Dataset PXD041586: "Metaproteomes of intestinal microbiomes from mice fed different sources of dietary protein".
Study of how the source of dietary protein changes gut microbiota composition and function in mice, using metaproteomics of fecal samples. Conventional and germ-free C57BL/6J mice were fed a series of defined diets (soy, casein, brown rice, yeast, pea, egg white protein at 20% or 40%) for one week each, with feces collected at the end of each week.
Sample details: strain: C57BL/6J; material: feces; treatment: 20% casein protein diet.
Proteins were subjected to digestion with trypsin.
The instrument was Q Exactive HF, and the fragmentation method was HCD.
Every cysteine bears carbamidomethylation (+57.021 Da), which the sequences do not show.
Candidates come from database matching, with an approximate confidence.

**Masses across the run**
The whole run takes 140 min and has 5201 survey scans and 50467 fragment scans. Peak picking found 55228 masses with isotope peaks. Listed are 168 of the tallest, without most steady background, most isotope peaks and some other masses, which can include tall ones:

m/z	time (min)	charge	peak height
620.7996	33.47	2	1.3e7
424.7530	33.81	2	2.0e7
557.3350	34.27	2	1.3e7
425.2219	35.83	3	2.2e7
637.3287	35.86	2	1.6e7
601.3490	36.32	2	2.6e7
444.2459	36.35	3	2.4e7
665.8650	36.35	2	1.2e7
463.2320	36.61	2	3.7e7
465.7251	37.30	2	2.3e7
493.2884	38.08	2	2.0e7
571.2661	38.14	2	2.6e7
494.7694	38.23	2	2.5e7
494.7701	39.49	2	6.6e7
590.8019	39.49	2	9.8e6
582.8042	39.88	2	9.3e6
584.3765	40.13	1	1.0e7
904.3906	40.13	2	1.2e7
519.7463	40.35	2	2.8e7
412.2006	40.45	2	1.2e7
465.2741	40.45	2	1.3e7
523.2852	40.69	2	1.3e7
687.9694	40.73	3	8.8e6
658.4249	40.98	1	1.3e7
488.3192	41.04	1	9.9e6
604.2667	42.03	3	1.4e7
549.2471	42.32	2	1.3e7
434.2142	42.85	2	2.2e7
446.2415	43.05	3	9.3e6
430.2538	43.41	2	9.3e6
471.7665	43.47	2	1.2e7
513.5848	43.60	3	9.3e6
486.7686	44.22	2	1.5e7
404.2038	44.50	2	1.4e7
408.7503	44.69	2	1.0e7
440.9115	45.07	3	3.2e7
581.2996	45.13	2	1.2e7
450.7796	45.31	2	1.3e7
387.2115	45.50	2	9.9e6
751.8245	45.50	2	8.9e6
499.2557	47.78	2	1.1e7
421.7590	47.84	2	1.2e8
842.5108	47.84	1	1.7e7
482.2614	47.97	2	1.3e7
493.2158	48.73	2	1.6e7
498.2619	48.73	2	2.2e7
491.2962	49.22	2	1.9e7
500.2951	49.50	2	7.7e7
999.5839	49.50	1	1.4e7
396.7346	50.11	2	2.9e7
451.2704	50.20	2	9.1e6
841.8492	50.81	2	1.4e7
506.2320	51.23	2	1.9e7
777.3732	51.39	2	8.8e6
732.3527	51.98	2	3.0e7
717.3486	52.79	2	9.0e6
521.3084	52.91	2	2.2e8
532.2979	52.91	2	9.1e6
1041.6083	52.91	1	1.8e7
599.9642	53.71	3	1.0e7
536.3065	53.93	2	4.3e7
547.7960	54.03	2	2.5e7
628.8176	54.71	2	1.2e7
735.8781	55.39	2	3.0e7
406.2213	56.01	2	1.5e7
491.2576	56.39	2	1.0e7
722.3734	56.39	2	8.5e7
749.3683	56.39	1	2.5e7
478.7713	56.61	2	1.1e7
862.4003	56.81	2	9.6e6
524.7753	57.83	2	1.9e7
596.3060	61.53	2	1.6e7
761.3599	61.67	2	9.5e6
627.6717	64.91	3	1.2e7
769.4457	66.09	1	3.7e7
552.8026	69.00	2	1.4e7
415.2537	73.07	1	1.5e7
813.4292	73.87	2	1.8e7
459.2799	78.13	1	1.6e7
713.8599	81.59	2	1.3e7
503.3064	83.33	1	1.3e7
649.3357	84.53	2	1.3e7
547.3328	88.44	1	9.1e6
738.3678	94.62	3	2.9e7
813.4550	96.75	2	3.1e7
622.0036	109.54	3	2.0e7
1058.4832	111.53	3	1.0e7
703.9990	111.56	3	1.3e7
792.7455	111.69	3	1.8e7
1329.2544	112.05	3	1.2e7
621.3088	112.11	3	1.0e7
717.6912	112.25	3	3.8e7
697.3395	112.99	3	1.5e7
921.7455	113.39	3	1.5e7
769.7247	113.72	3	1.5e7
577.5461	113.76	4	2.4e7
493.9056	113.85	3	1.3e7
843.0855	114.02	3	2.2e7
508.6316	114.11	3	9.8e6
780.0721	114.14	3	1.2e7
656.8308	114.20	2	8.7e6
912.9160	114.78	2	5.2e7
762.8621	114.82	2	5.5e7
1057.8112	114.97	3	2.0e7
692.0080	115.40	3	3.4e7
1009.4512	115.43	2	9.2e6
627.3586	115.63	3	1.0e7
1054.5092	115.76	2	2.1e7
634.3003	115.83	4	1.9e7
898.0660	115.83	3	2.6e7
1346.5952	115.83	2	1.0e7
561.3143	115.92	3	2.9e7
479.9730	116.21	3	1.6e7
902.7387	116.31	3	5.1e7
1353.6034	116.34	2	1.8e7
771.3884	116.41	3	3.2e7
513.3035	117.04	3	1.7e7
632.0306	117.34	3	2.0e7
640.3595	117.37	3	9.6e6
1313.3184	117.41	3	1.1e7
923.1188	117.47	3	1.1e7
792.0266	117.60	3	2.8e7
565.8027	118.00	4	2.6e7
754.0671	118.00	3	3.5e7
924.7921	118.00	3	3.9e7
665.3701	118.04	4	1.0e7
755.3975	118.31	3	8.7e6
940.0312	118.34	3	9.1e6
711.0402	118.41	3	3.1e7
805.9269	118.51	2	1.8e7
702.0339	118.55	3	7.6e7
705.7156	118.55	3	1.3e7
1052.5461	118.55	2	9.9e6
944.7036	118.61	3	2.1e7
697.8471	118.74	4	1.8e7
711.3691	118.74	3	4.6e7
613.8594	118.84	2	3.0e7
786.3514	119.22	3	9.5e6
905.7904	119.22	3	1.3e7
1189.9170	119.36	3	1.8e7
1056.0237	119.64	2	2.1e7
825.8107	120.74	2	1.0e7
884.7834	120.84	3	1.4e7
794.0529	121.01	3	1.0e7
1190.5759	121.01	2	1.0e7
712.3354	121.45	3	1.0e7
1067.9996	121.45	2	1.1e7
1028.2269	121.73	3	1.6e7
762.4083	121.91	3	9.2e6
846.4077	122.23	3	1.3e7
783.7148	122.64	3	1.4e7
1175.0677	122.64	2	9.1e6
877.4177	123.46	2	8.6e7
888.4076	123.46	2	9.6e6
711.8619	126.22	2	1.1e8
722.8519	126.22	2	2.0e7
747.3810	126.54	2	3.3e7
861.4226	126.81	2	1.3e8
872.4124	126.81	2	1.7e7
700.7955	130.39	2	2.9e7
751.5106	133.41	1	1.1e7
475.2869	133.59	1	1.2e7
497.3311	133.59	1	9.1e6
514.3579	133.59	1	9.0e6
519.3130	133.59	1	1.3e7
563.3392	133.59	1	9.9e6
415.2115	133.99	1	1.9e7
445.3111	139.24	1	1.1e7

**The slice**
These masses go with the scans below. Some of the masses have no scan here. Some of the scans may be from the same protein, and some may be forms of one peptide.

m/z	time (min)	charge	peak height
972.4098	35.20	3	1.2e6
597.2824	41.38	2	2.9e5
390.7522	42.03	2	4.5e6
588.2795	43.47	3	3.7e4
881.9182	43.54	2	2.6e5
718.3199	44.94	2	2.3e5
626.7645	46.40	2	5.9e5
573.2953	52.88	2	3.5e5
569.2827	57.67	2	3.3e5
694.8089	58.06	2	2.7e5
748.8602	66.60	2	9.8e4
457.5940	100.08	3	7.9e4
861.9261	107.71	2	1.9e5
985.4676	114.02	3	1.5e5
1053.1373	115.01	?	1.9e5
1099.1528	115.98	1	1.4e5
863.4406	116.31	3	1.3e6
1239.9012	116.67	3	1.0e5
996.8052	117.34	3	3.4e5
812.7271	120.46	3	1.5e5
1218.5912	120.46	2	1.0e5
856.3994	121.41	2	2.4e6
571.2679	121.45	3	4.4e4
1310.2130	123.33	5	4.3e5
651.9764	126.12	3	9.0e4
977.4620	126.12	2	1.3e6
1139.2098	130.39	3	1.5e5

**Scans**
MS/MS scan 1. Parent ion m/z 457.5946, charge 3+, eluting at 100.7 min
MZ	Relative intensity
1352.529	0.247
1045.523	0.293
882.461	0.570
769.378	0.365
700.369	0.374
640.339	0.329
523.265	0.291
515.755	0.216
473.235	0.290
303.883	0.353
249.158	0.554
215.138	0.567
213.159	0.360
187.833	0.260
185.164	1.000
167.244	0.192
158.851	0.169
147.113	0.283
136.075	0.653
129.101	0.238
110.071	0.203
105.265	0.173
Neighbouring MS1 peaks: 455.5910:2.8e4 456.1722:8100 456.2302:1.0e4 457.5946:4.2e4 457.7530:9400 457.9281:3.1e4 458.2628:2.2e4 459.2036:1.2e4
Fragment ions: a2 (185.164); immonium Y (136.075); y7 (882.461); y6 (769.378); b2 (213.159); y5 (640.339); y8 (1045.523); y8²⁺ (523.265); y1 (147.113); y1-H2O (129.101); immonium H (110.071)
Top hit: LVLYLEHNLEK
Match confidence: firm
Source protein: Prosaposin (Psap, Q61207, Mus musculus)

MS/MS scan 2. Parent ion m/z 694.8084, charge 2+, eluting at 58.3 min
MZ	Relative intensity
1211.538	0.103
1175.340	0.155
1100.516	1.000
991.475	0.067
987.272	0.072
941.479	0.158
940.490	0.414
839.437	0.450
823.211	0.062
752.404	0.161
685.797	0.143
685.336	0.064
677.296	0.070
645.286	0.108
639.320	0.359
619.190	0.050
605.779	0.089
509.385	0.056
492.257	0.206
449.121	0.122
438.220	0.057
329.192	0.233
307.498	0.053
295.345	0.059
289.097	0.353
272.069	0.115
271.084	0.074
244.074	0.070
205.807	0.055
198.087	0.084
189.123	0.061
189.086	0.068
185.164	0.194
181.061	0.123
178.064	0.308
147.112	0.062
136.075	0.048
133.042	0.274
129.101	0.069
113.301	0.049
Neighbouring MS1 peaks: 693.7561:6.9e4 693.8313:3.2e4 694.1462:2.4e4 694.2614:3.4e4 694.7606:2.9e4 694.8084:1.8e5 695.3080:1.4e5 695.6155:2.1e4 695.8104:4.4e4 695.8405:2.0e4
Fragment ions: y9 (1100.516); y7 (839.437); y8 (940.490); y5 (639.320); b2 (289.097); a1 (133.042); y3 (329.192); y4 (492.257); y6 (752.404); p-H2O²⁺ (685.797); b3 (449.121); b2-NH3 (272.069); y10-NH3 (1211.538); y10-H2O²⁺ (605.779); b2-H2O (271.084); internal TS (189.086); b5-H2O (619.190); immonium Y (136.075)
Top hit: CQCTSLFYGPR
Match confidence: firm
Source protein: Mucin 17, cell surface associated (Muc17, E9PWP7, Mus musculus)

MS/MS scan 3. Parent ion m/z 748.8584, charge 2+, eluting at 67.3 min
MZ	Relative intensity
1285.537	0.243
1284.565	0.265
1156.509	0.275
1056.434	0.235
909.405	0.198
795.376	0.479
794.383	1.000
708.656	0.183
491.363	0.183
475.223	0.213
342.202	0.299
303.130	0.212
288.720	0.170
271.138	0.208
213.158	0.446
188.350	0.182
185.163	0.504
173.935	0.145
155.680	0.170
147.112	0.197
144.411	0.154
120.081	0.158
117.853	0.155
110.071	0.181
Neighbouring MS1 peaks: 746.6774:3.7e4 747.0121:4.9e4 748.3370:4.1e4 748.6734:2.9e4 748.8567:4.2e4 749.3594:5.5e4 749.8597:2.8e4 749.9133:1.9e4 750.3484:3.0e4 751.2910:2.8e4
Fragment ions: y7 (794.383); a2 (185.163); b2 (213.158); b3 (342.202); y11 (1284.565); y9 (1056.434); y4-H2O (475.223); y8 (909.405); y1 (147.112); immonium F (120.081)
Top hit: LVEVM[Oxidation]DPGFVCSK
Match confidence: firm
Source protein: Prosaposin (Psap, Q61207, Mus musculus)

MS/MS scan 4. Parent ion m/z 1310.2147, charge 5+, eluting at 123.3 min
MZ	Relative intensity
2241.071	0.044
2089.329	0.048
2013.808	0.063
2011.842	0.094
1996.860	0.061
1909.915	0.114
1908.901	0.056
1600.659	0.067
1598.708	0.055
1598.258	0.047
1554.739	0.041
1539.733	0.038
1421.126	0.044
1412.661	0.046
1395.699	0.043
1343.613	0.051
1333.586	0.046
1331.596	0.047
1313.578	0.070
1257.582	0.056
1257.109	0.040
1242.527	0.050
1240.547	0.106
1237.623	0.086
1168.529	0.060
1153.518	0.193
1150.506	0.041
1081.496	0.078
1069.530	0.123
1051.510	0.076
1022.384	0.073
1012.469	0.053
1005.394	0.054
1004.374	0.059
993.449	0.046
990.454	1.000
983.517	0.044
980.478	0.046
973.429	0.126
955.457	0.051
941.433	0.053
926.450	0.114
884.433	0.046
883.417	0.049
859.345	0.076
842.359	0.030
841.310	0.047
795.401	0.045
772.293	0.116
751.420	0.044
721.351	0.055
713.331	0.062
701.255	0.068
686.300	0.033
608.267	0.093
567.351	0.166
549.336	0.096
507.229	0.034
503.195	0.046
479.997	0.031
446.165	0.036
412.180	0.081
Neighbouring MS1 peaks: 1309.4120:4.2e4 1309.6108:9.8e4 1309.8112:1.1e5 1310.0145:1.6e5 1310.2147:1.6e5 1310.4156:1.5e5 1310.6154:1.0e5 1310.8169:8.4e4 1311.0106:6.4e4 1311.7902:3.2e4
Fragment ions: none
Top hit: no confident match

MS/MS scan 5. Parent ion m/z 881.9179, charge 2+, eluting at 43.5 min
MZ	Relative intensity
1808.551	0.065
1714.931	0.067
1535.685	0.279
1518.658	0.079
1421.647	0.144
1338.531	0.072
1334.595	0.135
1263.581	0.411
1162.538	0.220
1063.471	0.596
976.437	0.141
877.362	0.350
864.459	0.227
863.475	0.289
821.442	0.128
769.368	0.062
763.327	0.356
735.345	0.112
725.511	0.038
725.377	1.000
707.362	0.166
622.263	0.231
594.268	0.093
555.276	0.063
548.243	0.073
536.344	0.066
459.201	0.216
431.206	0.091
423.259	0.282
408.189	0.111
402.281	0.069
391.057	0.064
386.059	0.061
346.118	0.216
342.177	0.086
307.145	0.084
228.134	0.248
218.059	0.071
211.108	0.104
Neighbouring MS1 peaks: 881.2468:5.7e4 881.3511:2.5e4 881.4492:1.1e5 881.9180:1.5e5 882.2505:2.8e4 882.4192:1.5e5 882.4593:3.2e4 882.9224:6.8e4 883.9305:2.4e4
Fragment ions: y9 (1063.471); y11 (1263.581); y6 (763.327); y7 (877.362); y14 (1535.685); b2 (228.134); y10 (1162.538); y13 (1421.647); y8 (976.437); y3 (408.189); b2-NH3 (211.108); b3 (342.177); y2 (307.145); y14-NH3 (1518.658)
Top hit: VQNSATVSVNPEETCK
Match confidence: firm
Source protein: Mucin 17, cell surface associated (Muc17, E9PWP7, Mus musculus)

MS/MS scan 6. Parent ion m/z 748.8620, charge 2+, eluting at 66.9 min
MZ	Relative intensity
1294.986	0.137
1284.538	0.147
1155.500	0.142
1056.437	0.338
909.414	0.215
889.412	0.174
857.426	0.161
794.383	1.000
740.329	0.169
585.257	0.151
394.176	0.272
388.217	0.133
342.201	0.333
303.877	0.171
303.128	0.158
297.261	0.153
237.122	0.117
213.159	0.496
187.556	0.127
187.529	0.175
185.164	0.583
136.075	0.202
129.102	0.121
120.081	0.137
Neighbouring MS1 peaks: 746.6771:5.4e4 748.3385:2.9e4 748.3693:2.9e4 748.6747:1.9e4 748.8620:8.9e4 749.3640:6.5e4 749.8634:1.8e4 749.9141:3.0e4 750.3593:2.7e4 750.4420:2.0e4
Same precursor as scan 3 and at about the same time. Shared peaks include scan 3's b2, b3, y7, y8, y9 and y11.
Fragment ions: y7 (794.383); a2 (185.164); b2 (213.159); y9 (1056.437); b3 (342.201); y3 (394.176); y8 (909.414); y11 (1284.538); y10 (1155.500); immonium F (120.081); y1-H2O (129.102)
Top hit: LVEVM[Oxidation]DPGFVCSK
Match confidence: firm
Source protein: Prosaposin (Psap, Q61207, Mus musculus)

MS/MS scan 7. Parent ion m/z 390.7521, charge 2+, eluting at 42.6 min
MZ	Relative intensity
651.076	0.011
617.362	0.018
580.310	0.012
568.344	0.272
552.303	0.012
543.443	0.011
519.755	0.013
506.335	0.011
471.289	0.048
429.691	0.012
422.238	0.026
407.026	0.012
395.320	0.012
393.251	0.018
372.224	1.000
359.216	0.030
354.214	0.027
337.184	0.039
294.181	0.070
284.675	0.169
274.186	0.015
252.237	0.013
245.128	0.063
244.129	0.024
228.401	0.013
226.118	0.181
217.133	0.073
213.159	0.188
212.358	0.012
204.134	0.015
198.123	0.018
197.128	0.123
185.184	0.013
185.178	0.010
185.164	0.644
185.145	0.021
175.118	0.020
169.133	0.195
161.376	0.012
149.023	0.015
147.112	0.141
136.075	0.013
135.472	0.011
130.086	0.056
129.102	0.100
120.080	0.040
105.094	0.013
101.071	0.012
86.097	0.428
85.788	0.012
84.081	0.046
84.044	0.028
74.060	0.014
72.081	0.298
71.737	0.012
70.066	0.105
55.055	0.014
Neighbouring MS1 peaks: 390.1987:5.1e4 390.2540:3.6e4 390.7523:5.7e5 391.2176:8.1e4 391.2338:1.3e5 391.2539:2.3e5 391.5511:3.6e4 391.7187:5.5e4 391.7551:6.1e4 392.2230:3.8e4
Fragment ions: y3 (372.224); a2 (185.164); immonium L/I (86.097); immonium V (72.081); y5 (568.344); internal PV-CO (169.133); b2 (213.159); internal PQ (226.118); y5²⁺ (284.675); y1 (147.112); internal PV (197.128); immonium P (70.066); y1-H2O (129.102); internal PVP (294.181); y1-NH3 (130.086); y4 (471.289); immonium K-NH3 (84.081); immonium Q-NH3 (84.044); y3-H2O (354.214); internal PVPQ (422.238); internal PQ-CO (198.123); b6-NH3 (617.362); immonium Q (101.071); b5 (506.335)
Top hit: VLPVPQK
Match confidence: fair
Source protein: Beta-casein (CSN2, P02666, Bos taurus) (or a close relative), if the peptide is right

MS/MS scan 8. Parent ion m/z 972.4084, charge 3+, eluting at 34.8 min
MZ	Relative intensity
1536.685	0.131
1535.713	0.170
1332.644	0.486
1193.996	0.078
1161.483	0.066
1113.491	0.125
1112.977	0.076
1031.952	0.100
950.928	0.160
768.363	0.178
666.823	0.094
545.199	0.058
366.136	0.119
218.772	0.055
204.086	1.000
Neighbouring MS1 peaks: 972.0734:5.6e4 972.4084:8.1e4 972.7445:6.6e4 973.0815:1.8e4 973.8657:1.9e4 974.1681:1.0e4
Fragment ions: none
Top hit: unidentified

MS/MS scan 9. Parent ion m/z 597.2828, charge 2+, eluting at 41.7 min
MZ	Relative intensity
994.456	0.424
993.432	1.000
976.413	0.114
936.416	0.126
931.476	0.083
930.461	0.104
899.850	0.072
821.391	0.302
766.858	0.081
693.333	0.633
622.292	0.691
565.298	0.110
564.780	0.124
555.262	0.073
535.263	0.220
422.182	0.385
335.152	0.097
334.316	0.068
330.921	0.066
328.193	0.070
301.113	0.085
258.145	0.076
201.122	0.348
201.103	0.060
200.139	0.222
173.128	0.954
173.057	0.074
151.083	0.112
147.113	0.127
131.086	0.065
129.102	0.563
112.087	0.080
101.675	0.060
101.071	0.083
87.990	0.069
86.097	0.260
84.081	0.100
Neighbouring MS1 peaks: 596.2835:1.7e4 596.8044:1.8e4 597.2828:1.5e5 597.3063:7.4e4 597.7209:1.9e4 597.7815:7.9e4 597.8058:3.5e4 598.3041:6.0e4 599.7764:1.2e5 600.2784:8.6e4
Fragment ions: y9 (993.432); a2 (173.128); y5 (622.292); y6 (693.333); y3 (422.182); b2 (201.122); y7 (821.391); immonium L/I (86.097); y4 (535.263); y8 (936.416); y9-NH3 (976.413); y2 (335.152); internal GDQ (301.113); immonium Q (101.071); immonium R-NH3 (112.087); b3 (258.145); internal GD (173.057)
Top hit: SLGDQASISCR
Match confidence: firm
Source protein: IgE L chain kappa (A0A0D5ZY64, Mus musculus)

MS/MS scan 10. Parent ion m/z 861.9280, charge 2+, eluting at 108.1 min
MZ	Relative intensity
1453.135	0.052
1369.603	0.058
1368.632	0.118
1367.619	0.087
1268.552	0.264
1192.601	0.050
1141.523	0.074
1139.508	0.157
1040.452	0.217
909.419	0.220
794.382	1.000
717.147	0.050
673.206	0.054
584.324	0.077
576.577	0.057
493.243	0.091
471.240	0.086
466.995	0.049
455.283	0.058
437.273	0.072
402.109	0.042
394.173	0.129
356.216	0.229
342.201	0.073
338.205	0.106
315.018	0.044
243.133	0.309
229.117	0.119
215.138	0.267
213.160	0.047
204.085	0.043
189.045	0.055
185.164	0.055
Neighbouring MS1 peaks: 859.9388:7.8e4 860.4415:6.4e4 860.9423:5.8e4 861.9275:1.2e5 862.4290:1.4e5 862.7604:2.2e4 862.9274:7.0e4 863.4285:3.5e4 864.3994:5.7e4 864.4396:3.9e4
Relative to scan 6, this peptide measures about 226.13 Da heavier. Shared peaks include that scan's y3, y7 and y8.
Fragment ions: y7 (794.382); b2 (243.133); a2 (215.138); y11 (1268.552); b3 (356.216); y8 (909.419); y9 (1040.452); y10 (1139.508); y3 (394.173); internal VE (229.117); y12+i (1368.632); b3-H2O (338.205); y4 (493.243); y12 (1367.619); b5 (584.324); internal LVE (342.201); b4-H2O (437.273); b4 (455.283); internal LV-CO (185.164); internal LV (213.160)
Top hit: EILVEVMDPGFVCSK
Match confidence: firm
Source protein: Prosaposin (Psap, Q61207, Mus musculus)

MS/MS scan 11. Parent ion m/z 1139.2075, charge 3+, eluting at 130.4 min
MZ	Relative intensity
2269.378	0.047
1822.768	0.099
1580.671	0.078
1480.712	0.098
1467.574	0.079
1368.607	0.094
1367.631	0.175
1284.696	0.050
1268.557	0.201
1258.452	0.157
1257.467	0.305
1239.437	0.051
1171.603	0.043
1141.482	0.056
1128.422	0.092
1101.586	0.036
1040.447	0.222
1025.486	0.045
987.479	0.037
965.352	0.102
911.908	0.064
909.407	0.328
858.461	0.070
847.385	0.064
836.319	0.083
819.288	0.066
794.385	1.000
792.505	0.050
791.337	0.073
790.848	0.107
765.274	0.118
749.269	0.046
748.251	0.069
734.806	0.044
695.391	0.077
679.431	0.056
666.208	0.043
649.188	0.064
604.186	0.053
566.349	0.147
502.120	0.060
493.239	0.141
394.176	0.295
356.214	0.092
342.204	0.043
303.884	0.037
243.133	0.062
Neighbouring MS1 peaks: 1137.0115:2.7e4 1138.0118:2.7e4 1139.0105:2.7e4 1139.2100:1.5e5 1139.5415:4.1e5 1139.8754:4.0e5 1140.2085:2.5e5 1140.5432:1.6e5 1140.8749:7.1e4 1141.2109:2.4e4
Compared with scan 10, this peptide measures about 1692.76 Da heavier. The peaks in common include scan 10's y3, y4, y7, y8, y9, y11 and y12.
Fragment ions: y7 (794.385); y8 (909.407); b10 (1257.467); y3 (394.176); y9 (1040.447); y11 (1268.557); y12 (1367.631); internal PLLLE (566.349); y4 (493.239); b6 (765.274); b8 (965.352); y13 (1480.712); b9 (1128.422); internal LLE (356.214); b7 (836.319); b12 (1467.574); b13 (1580.671); b6-NH3 (748.251); b7-NH3 (819.288); b5-NH3 (649.188); internal LE (243.133); b4-NH3 (502.120); internal PLLLEI (679.431); b10-H2O (1239.437); b5 (666.208)
Top hit: QCDDFVAEYEPLLLEILVEVMDPGFVCSK
Match confidence: firm
Source protein: Prosaposin (Psap, Q61207, Mus musculus)

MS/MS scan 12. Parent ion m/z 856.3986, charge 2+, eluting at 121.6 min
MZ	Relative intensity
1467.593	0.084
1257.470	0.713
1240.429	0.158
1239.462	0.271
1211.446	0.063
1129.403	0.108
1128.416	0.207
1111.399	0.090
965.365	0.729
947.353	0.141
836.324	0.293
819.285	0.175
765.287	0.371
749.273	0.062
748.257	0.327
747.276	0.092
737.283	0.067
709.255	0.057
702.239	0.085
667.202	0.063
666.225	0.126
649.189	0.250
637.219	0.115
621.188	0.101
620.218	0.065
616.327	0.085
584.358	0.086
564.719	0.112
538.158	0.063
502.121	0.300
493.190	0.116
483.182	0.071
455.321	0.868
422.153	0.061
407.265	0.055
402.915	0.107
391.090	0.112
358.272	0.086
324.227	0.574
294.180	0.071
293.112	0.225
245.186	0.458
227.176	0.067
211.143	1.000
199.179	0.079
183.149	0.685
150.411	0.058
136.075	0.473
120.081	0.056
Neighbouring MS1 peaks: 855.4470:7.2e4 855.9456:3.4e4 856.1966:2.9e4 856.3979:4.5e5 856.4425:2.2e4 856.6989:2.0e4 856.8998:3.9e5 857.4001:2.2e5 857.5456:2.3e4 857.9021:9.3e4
Compared with scan 11, this peptide measures about 1703.82 Da lighter. Shared peaks include that scan's b6, b7, b8, b9, b10 and b12.
Fragment ions: internal PL (211.143); y4 (455.321); b8 (965.365); b10 (1257.470); internal PL-CO (183.149); internal PLL (324.227); immonium Y (136.075); y2 (245.186); b6 (765.287); b6-NH3 (748.257); b4-NH3 (502.121); b7 (836.324); b10-H2O (1239.462); b5-NH3 (649.189); internal EY (293.112); b9 (1128.416); b7-NH3 (819.285); b10-NH3 (1240.429); b8-H2O (947.353); b5 (666.225); internal AEYE (493.190); internal CDD (391.090); b6-H2O (747.276); b9-NH3 (1111.399); y5 (584.358); y3 (358.272); b12 (1467.593); y2-H2O (227.176); internal CDDF (538.158); internal EYE (422.153); immonium F (120.081)
Top hit: QCDDFVAEYEPLLL
Match confidence: firm
Source protein: Prosaposin (Psap, Q61207, Mus musculus)

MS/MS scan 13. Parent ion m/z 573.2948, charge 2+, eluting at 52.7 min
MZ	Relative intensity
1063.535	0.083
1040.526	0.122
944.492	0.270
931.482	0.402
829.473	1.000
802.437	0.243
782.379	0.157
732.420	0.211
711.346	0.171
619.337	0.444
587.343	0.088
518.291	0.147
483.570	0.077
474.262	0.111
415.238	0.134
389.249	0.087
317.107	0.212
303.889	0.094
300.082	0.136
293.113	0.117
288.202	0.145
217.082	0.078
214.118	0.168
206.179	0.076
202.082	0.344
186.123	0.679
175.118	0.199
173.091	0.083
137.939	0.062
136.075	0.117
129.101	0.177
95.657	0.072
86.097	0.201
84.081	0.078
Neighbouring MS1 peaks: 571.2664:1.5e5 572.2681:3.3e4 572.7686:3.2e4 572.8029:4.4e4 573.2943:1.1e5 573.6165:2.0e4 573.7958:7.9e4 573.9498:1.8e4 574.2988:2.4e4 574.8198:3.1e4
Fragment ions: y7 (829.473); y5 (619.337); b2 (202.082); y8 (944.492); b3 (317.107); y6 (732.420); immonium L/I (86.097); y1 (175.118); y4 (518.291); y2 (288.202); b3-NH3 (300.082); y7²⁺ (415.238); y9-H2O (1040.526); y3 (389.249)
Top hit: SNDPLTETIR
Match confidence: firm
Source protein: Murinoglobulin-1 (Mug1, P28665, Mus musculus)

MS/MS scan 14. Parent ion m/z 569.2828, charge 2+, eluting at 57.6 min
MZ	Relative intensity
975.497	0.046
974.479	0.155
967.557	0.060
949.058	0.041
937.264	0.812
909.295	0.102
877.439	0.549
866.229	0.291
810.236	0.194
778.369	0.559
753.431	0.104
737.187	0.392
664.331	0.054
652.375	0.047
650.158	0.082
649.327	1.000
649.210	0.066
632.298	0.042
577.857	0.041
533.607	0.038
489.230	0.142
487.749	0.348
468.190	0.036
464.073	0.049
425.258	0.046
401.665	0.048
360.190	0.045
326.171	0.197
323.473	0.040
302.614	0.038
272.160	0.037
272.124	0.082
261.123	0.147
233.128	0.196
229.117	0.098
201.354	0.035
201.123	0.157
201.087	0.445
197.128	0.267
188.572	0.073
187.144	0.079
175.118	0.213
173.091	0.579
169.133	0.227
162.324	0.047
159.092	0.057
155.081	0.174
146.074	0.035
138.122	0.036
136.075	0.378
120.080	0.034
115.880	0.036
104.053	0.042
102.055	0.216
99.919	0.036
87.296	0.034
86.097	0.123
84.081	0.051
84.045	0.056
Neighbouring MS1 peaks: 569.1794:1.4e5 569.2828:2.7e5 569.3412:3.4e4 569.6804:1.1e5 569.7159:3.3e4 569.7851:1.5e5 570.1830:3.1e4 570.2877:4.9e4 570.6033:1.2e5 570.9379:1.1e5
Fragment ions: y5 (649.327); y6 (778.369); y7 (877.439); immonium Y (136.075); y8²⁺ (487.749); immonium E (102.055); y1 (175.118); internal PVE (326.171); a2 (233.128); b2 (261.123); b4 (489.230); immonium E-H2O (84.045); b3 (360.190); y5-NH3 (632.298); immonium F (120.080)
Top hit: YPVEPFTER
Match confidence: firm
Source protein: a variant or close relative of Beta-casein (CSN2, P02666, Bos taurus)

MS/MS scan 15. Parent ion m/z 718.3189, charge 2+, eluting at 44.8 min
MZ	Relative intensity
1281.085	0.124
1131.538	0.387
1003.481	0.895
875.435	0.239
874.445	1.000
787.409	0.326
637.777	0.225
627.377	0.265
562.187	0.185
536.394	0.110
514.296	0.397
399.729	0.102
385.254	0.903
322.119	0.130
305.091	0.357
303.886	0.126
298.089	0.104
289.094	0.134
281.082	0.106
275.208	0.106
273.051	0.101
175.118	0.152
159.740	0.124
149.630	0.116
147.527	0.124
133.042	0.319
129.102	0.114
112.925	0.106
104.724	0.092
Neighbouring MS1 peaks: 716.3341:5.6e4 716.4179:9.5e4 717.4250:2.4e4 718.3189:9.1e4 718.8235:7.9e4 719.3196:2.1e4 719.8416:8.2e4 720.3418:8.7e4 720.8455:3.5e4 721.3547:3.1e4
Fragment ions: y7 (874.445); y3 (385.254); y8 (1003.481); y4 (514.296); y9 (1131.538); b3 (305.091); y6 (787.409); immonium C(cam) (133.042); y5 (627.377); y10-NH3²⁺ (637.777); b5 (562.187); y1 (175.118); internal CQ (289.094)
Top hit: SGCQESCIEPIR
Match confidence: firm
Source protein: Keratin-associated protein (Krtap13-23, A0A571BEP9, Mus musculus) (or a close relative), a common contaminant

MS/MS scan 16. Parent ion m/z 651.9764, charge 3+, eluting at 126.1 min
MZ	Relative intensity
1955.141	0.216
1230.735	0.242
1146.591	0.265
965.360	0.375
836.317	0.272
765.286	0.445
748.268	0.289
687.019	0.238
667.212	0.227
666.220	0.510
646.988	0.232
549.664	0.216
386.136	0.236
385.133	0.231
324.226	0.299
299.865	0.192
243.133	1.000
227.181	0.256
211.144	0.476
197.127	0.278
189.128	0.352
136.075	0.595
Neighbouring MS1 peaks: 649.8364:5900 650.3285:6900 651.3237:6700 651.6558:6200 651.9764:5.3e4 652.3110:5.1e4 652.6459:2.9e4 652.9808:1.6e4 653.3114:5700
Compared with scan 12, the neutral mass is about 242.12 Da heavier. Recurring here: scan 12's b5, b6, b7 and b8.
Fragment ions: y2-H2O (243.133); immonium Y (136.075); b5 (666.220); internal PL (211.144); b6 (765.286); b8 (965.360); internal PLL (324.226); b6-NH3 (748.268); b7 (836.317)
Top hit: QCDDFVAEYEPLLLEI
Match confidence: good
Source protein: Prosaposin (Psap, Q61207, Mus musculus)

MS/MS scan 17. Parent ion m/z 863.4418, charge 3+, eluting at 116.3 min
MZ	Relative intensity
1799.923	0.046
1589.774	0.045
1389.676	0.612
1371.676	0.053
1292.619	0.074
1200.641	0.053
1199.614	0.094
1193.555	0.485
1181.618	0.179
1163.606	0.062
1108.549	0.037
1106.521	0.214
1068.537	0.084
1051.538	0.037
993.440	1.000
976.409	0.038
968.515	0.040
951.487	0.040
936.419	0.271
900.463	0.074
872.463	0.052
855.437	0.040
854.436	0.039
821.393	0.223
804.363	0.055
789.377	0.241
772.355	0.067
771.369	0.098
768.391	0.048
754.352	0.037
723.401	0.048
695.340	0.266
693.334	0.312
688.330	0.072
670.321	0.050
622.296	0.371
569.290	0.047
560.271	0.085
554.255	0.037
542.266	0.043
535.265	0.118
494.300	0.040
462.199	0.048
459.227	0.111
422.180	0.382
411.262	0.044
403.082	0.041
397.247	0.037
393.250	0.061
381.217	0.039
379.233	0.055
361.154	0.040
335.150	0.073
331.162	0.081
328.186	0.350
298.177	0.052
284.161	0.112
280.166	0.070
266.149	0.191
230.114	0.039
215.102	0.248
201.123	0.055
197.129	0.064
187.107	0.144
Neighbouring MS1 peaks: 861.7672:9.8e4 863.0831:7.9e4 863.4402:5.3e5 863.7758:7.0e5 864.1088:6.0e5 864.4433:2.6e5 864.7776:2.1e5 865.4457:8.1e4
Against scan 9, the neutral mass is about 1394.75 Da heavier. The peaks in common include that scan's y2, y3, y4, y5, y6, y7, y8 and y9.
Fragment ions: y9 (993.440); y13 (1389.676); y11 (1193.555); y3 (422.180); y5 (622.296); b3 (328.186); y6 (693.334); y8 (936.419); y13²⁺ (695.340); b2 (215.102); b7 (789.377); y7 (821.393); y10 (1106.521); internal PVS-H2O (266.149); b11-H2O (1181.618); a2 (187.107); y4 (535.265); internal PVS (284.161); b4 (459.227); b7-H2O (771.369); b11 (1199.614); b5 (560.271); b10-H2O (1068.537); internal TQT (331.162); y12 (1292.619); y17²⁺ (900.463); y2 (335.150); b6 (688.330); internal PLS-H2O (280.166); b7-NH3 (772.355); internal PV (197.129); y7-NH3 (804.363); internal LS (201.123); y13-H2O (1371.676); internal PLS (298.177); b6-H2O (670.321); internal MTQT (462.199); internal PVSLGD (569.290); y17 (1799.923); y15 (1589.774); internal PLSL (411.262); b5-H2O (542.266); internal MTQ (361.154); internal TQ (230.114); y9-NH3 (976.409)
Top hit: DVLMTQTPLSLPVSLGDQASISCR
Match confidence: firm
Source protein: IgE L chain kappa (A0A0D5ZY64, Mus musculus)

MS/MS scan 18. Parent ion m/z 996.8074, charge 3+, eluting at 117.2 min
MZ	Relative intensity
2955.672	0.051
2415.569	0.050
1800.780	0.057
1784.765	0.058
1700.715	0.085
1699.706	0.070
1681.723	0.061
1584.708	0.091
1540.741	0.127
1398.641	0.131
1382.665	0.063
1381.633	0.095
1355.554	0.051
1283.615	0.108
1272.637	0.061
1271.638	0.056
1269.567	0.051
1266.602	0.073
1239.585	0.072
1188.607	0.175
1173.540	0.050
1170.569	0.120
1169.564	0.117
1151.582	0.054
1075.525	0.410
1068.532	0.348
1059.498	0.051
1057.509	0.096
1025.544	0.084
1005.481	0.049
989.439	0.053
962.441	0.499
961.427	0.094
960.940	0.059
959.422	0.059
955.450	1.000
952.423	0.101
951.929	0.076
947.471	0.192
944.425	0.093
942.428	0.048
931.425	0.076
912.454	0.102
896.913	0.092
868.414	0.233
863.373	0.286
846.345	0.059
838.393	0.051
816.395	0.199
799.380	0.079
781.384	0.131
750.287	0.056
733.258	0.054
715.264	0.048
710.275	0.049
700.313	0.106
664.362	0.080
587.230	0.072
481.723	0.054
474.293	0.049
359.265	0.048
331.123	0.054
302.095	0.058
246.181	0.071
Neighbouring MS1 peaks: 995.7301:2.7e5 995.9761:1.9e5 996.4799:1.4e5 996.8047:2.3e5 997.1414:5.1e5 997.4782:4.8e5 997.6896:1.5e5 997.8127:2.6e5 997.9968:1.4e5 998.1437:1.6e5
Fragment ions: y8 (955.450); b9 (962.441); b10 (1075.525); y9 (1068.532); b8 (863.373); y7 (868.414); b11 (1188.607); y6 (781.384); y12 (1398.641); y10+i (1170.569); y10 (1169.564); y11 (1283.615); b10-H2O (1057.509); y12-NH3 (1381.633); b9-H2O (944.425); y14 (1584.708); y11-NH3 (1266.602); internal PTDGSE (587.230); y2 (246.181); y15-H2O (1681.723); b12-H2O+i (1272.637); internal DGE (302.095); y16 (1800.780); b12-H2O (1271.638); b7 (750.287); y10-H2O (1151.582); internal DNT (331.123); y4 (474.293); y3 (359.265)
Top hit: YPTDGSEIVLLTDGEDNTISSCFDLVK
Match confidence: firm
Source protein: Calcium-activated chloride channel regulator 1 (Clca1, Q9D7Z6, Mus musculus)

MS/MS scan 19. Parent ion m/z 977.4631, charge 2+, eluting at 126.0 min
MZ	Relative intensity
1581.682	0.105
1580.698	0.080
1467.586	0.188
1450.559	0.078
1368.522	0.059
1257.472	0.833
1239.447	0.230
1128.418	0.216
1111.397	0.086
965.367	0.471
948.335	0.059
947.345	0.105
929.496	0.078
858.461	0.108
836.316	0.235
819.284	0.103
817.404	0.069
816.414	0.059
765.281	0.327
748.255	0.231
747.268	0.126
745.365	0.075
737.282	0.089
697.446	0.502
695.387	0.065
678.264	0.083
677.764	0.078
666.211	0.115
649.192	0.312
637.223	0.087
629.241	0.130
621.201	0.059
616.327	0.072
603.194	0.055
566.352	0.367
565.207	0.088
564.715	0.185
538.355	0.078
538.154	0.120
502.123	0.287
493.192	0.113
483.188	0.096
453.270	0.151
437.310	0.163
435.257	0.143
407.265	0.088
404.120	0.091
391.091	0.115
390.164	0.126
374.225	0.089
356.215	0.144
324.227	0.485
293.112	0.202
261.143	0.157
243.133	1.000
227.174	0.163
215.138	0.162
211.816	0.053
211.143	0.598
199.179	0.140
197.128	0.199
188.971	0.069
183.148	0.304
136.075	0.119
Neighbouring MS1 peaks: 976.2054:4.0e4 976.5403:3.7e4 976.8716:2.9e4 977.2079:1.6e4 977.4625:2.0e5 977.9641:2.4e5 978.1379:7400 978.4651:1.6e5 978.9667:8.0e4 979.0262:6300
Same neutral mass as scan 16, at another charge and at about the same time. Shared peaks include that scan's b5, b6, b7 and b8.
Fragment ions: y2-H2O (243.133); b10 (1257.472); internal PL (211.143); y6 (697.446); internal PLL (324.227); b8 (965.367); internal PLLLE (566.352); b6 (765.281); b5-NH3 (649.192); internal PL-CO (183.148); b4-NH3 (502.123); b7 (836.316); b6-NH3 (748.255); b10-H2O (1239.447); b9 (1128.418); internal EY (293.112); b12 (1467.586); internal PLLL (437.310); internal LL (227.174); y2 (261.143); internal EPLL (453.270); y3-H2O (356.215); internal LL-CO (199.179); internal YEP (390.164); b6-H2O (747.268); internal CDDF (538.154); immonium Y (136.075); b5 (666.211); internal CDD (391.091); internal AEYE (493.192); b8-H2O (947.345); b7-NH3 (819.284); b3 (404.120); a6 (737.282); y3 (374.225); b9-NH3 (1111.397); b13 (1580.698); b12-NH3 (1450.559); b8-NH3 (948.335)
Top hit: QCDDFVAEYEPLLLEI
Match confidence: firm
Source protein: Prosaposin (Psap, Q61207, Mus musculus)

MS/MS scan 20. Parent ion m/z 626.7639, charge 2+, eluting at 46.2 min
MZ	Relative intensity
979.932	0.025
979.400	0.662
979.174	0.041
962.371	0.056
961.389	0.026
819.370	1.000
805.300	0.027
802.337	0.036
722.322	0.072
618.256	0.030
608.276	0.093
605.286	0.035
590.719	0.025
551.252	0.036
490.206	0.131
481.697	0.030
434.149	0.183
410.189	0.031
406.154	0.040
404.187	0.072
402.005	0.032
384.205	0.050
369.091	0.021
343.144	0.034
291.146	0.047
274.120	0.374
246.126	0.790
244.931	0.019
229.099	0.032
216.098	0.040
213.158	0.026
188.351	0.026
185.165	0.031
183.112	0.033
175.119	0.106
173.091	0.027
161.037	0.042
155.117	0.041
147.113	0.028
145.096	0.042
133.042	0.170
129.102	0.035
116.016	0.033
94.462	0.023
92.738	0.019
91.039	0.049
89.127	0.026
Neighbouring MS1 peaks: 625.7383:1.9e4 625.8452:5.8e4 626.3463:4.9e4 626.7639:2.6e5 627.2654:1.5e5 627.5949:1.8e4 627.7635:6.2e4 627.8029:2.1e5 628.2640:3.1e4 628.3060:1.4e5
Fragment ions: y8 (819.370); a2 (246.126); y9 (979.400); b2 (274.120); b3 (434.149); a1 (133.042); y9²⁺ (490.206); y1 (175.119); y6 (608.276); y7 (722.322); y4 (404.187); y9-NH3 (962.371); a3 (406.154); y8-NH3 (802.337); y5 (551.252); y8²⁺ (410.189); y9-H2O (961.389)
Top hit: CICPNGFGGDR
Match confidence: firm
Source protein: Mucin 17, cell surface associated (Muc17, E9PWP7, Mus musculus)

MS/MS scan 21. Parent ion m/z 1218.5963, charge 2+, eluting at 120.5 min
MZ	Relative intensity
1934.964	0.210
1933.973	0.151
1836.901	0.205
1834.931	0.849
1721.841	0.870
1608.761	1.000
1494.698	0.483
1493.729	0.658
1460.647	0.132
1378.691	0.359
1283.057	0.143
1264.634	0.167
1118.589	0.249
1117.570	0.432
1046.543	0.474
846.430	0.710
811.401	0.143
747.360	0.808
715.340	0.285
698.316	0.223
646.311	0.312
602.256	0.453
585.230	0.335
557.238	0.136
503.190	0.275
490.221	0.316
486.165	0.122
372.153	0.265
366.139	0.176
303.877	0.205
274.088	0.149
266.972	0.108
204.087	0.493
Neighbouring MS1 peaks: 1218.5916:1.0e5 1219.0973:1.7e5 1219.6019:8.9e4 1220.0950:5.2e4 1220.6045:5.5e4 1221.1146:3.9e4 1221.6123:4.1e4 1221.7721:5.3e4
Fragment ions: y15 (1608.761); y16 (1721.841); y17 (1834.931); y7 (747.360); y8 (846.430); y14 (1493.729); y10 (1046.543); b6 (602.256); y11 (1117.570); y13 (1378.691); b6-NH3 (585.230); y4 (490.221); y6 (646.311); b7 (715.340); b5 (503.190); b4 (372.153); b7-NH3 (698.316); y18+i (1934.964); y12 (1264.634); y18 (1933.973); b8-NH3 (811.401); b14-NH3 (1460.647); b5-NH3 (486.165)
Top hit: NAADMVLLDDNFASIVTGVEEGR
Match confidence: good
Source protein: Potassium-transporting ATPase alpha chain 2 (Atp12a, Q9Z1W8, Mus musculus)

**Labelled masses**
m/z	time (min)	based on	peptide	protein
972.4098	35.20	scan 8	unknown	-
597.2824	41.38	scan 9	SLGDQASISCR	IgE L chain kappa (A0A0D5ZY64)
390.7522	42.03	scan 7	VLPVPQK (uncertain)	CSN2 (or a close relative), if the peptide is right
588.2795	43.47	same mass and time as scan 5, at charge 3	VQNSATVSVNPEETCK	Muc17
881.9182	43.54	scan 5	VQNSATVSVNPEETCK	Muc17
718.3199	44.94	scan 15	SGCQESCIEPIR	Krtap13-23 (or a close relative), a contaminant
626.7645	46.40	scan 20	CICPNGFGGDR	Muc17
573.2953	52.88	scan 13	SNDPLTETIR	Mug1
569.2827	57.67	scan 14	YPVEPFTER	a variant or close relative of CSN2
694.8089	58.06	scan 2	CQCTSLFYGPR	Muc17
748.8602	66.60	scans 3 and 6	LVEVM[Oxidation]DPGFVCSK	Psap
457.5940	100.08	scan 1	LVLYLEHNLEK	Psap
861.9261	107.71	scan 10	EILVEVMDPGFVCSK	Psap
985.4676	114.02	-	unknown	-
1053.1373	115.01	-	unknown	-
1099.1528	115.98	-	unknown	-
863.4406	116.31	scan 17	DVLMTQTPLSLPVSLGDQASISCR	IgE L chain kappa (A0A0D5ZY64)
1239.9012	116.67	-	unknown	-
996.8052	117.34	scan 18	YPTDGSEIVLLTDGEDNTISSCFDLVK	Clca1
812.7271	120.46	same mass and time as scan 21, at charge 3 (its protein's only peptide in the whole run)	NAADMVLLDDNFASIVTGVEEGR	Atp12a (rests on one peptide)
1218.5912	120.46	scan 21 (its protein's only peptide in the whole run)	NAADMVLLDDNFASIVTGVEEGR	Atp12a (rests on one peptide)
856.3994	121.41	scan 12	QCDDFVAEYEPLLL	Psap
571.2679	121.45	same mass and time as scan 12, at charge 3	QCDDFVAEYEPLLL	Psap
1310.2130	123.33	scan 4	unknown	-
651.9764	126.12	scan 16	QCDDFVAEYEPLLLEI	Psap
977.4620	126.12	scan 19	QCDDFVAEYEPLLLEI	Psap
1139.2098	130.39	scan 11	QCDDFVAEYEPLLLEILVEVMDPGFVCSK	Psap

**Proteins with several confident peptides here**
- Scans 1, 3, 6, 10, 11, 12, 16 and 19: 6 peptides of Prosaposin (Psap, Q61207, Mus musculus). These scans cover residues 448-458 and 483-511 of its 557 residues.
- Scans 2, 5 and 20: 3 peptides of Mucin 17, cell surface associated (Muc17, E9PWP7, Mus musculus). These scans cover residues 4132-4142, 4163-4173 and 4307-4322 of its 4499 residues.
- Scans 9 and 17: 2 peptides of IgE L chain kappa (A0A0D5ZY64, Mus musculus). These scans cover residues 20-43 of its 238 residues.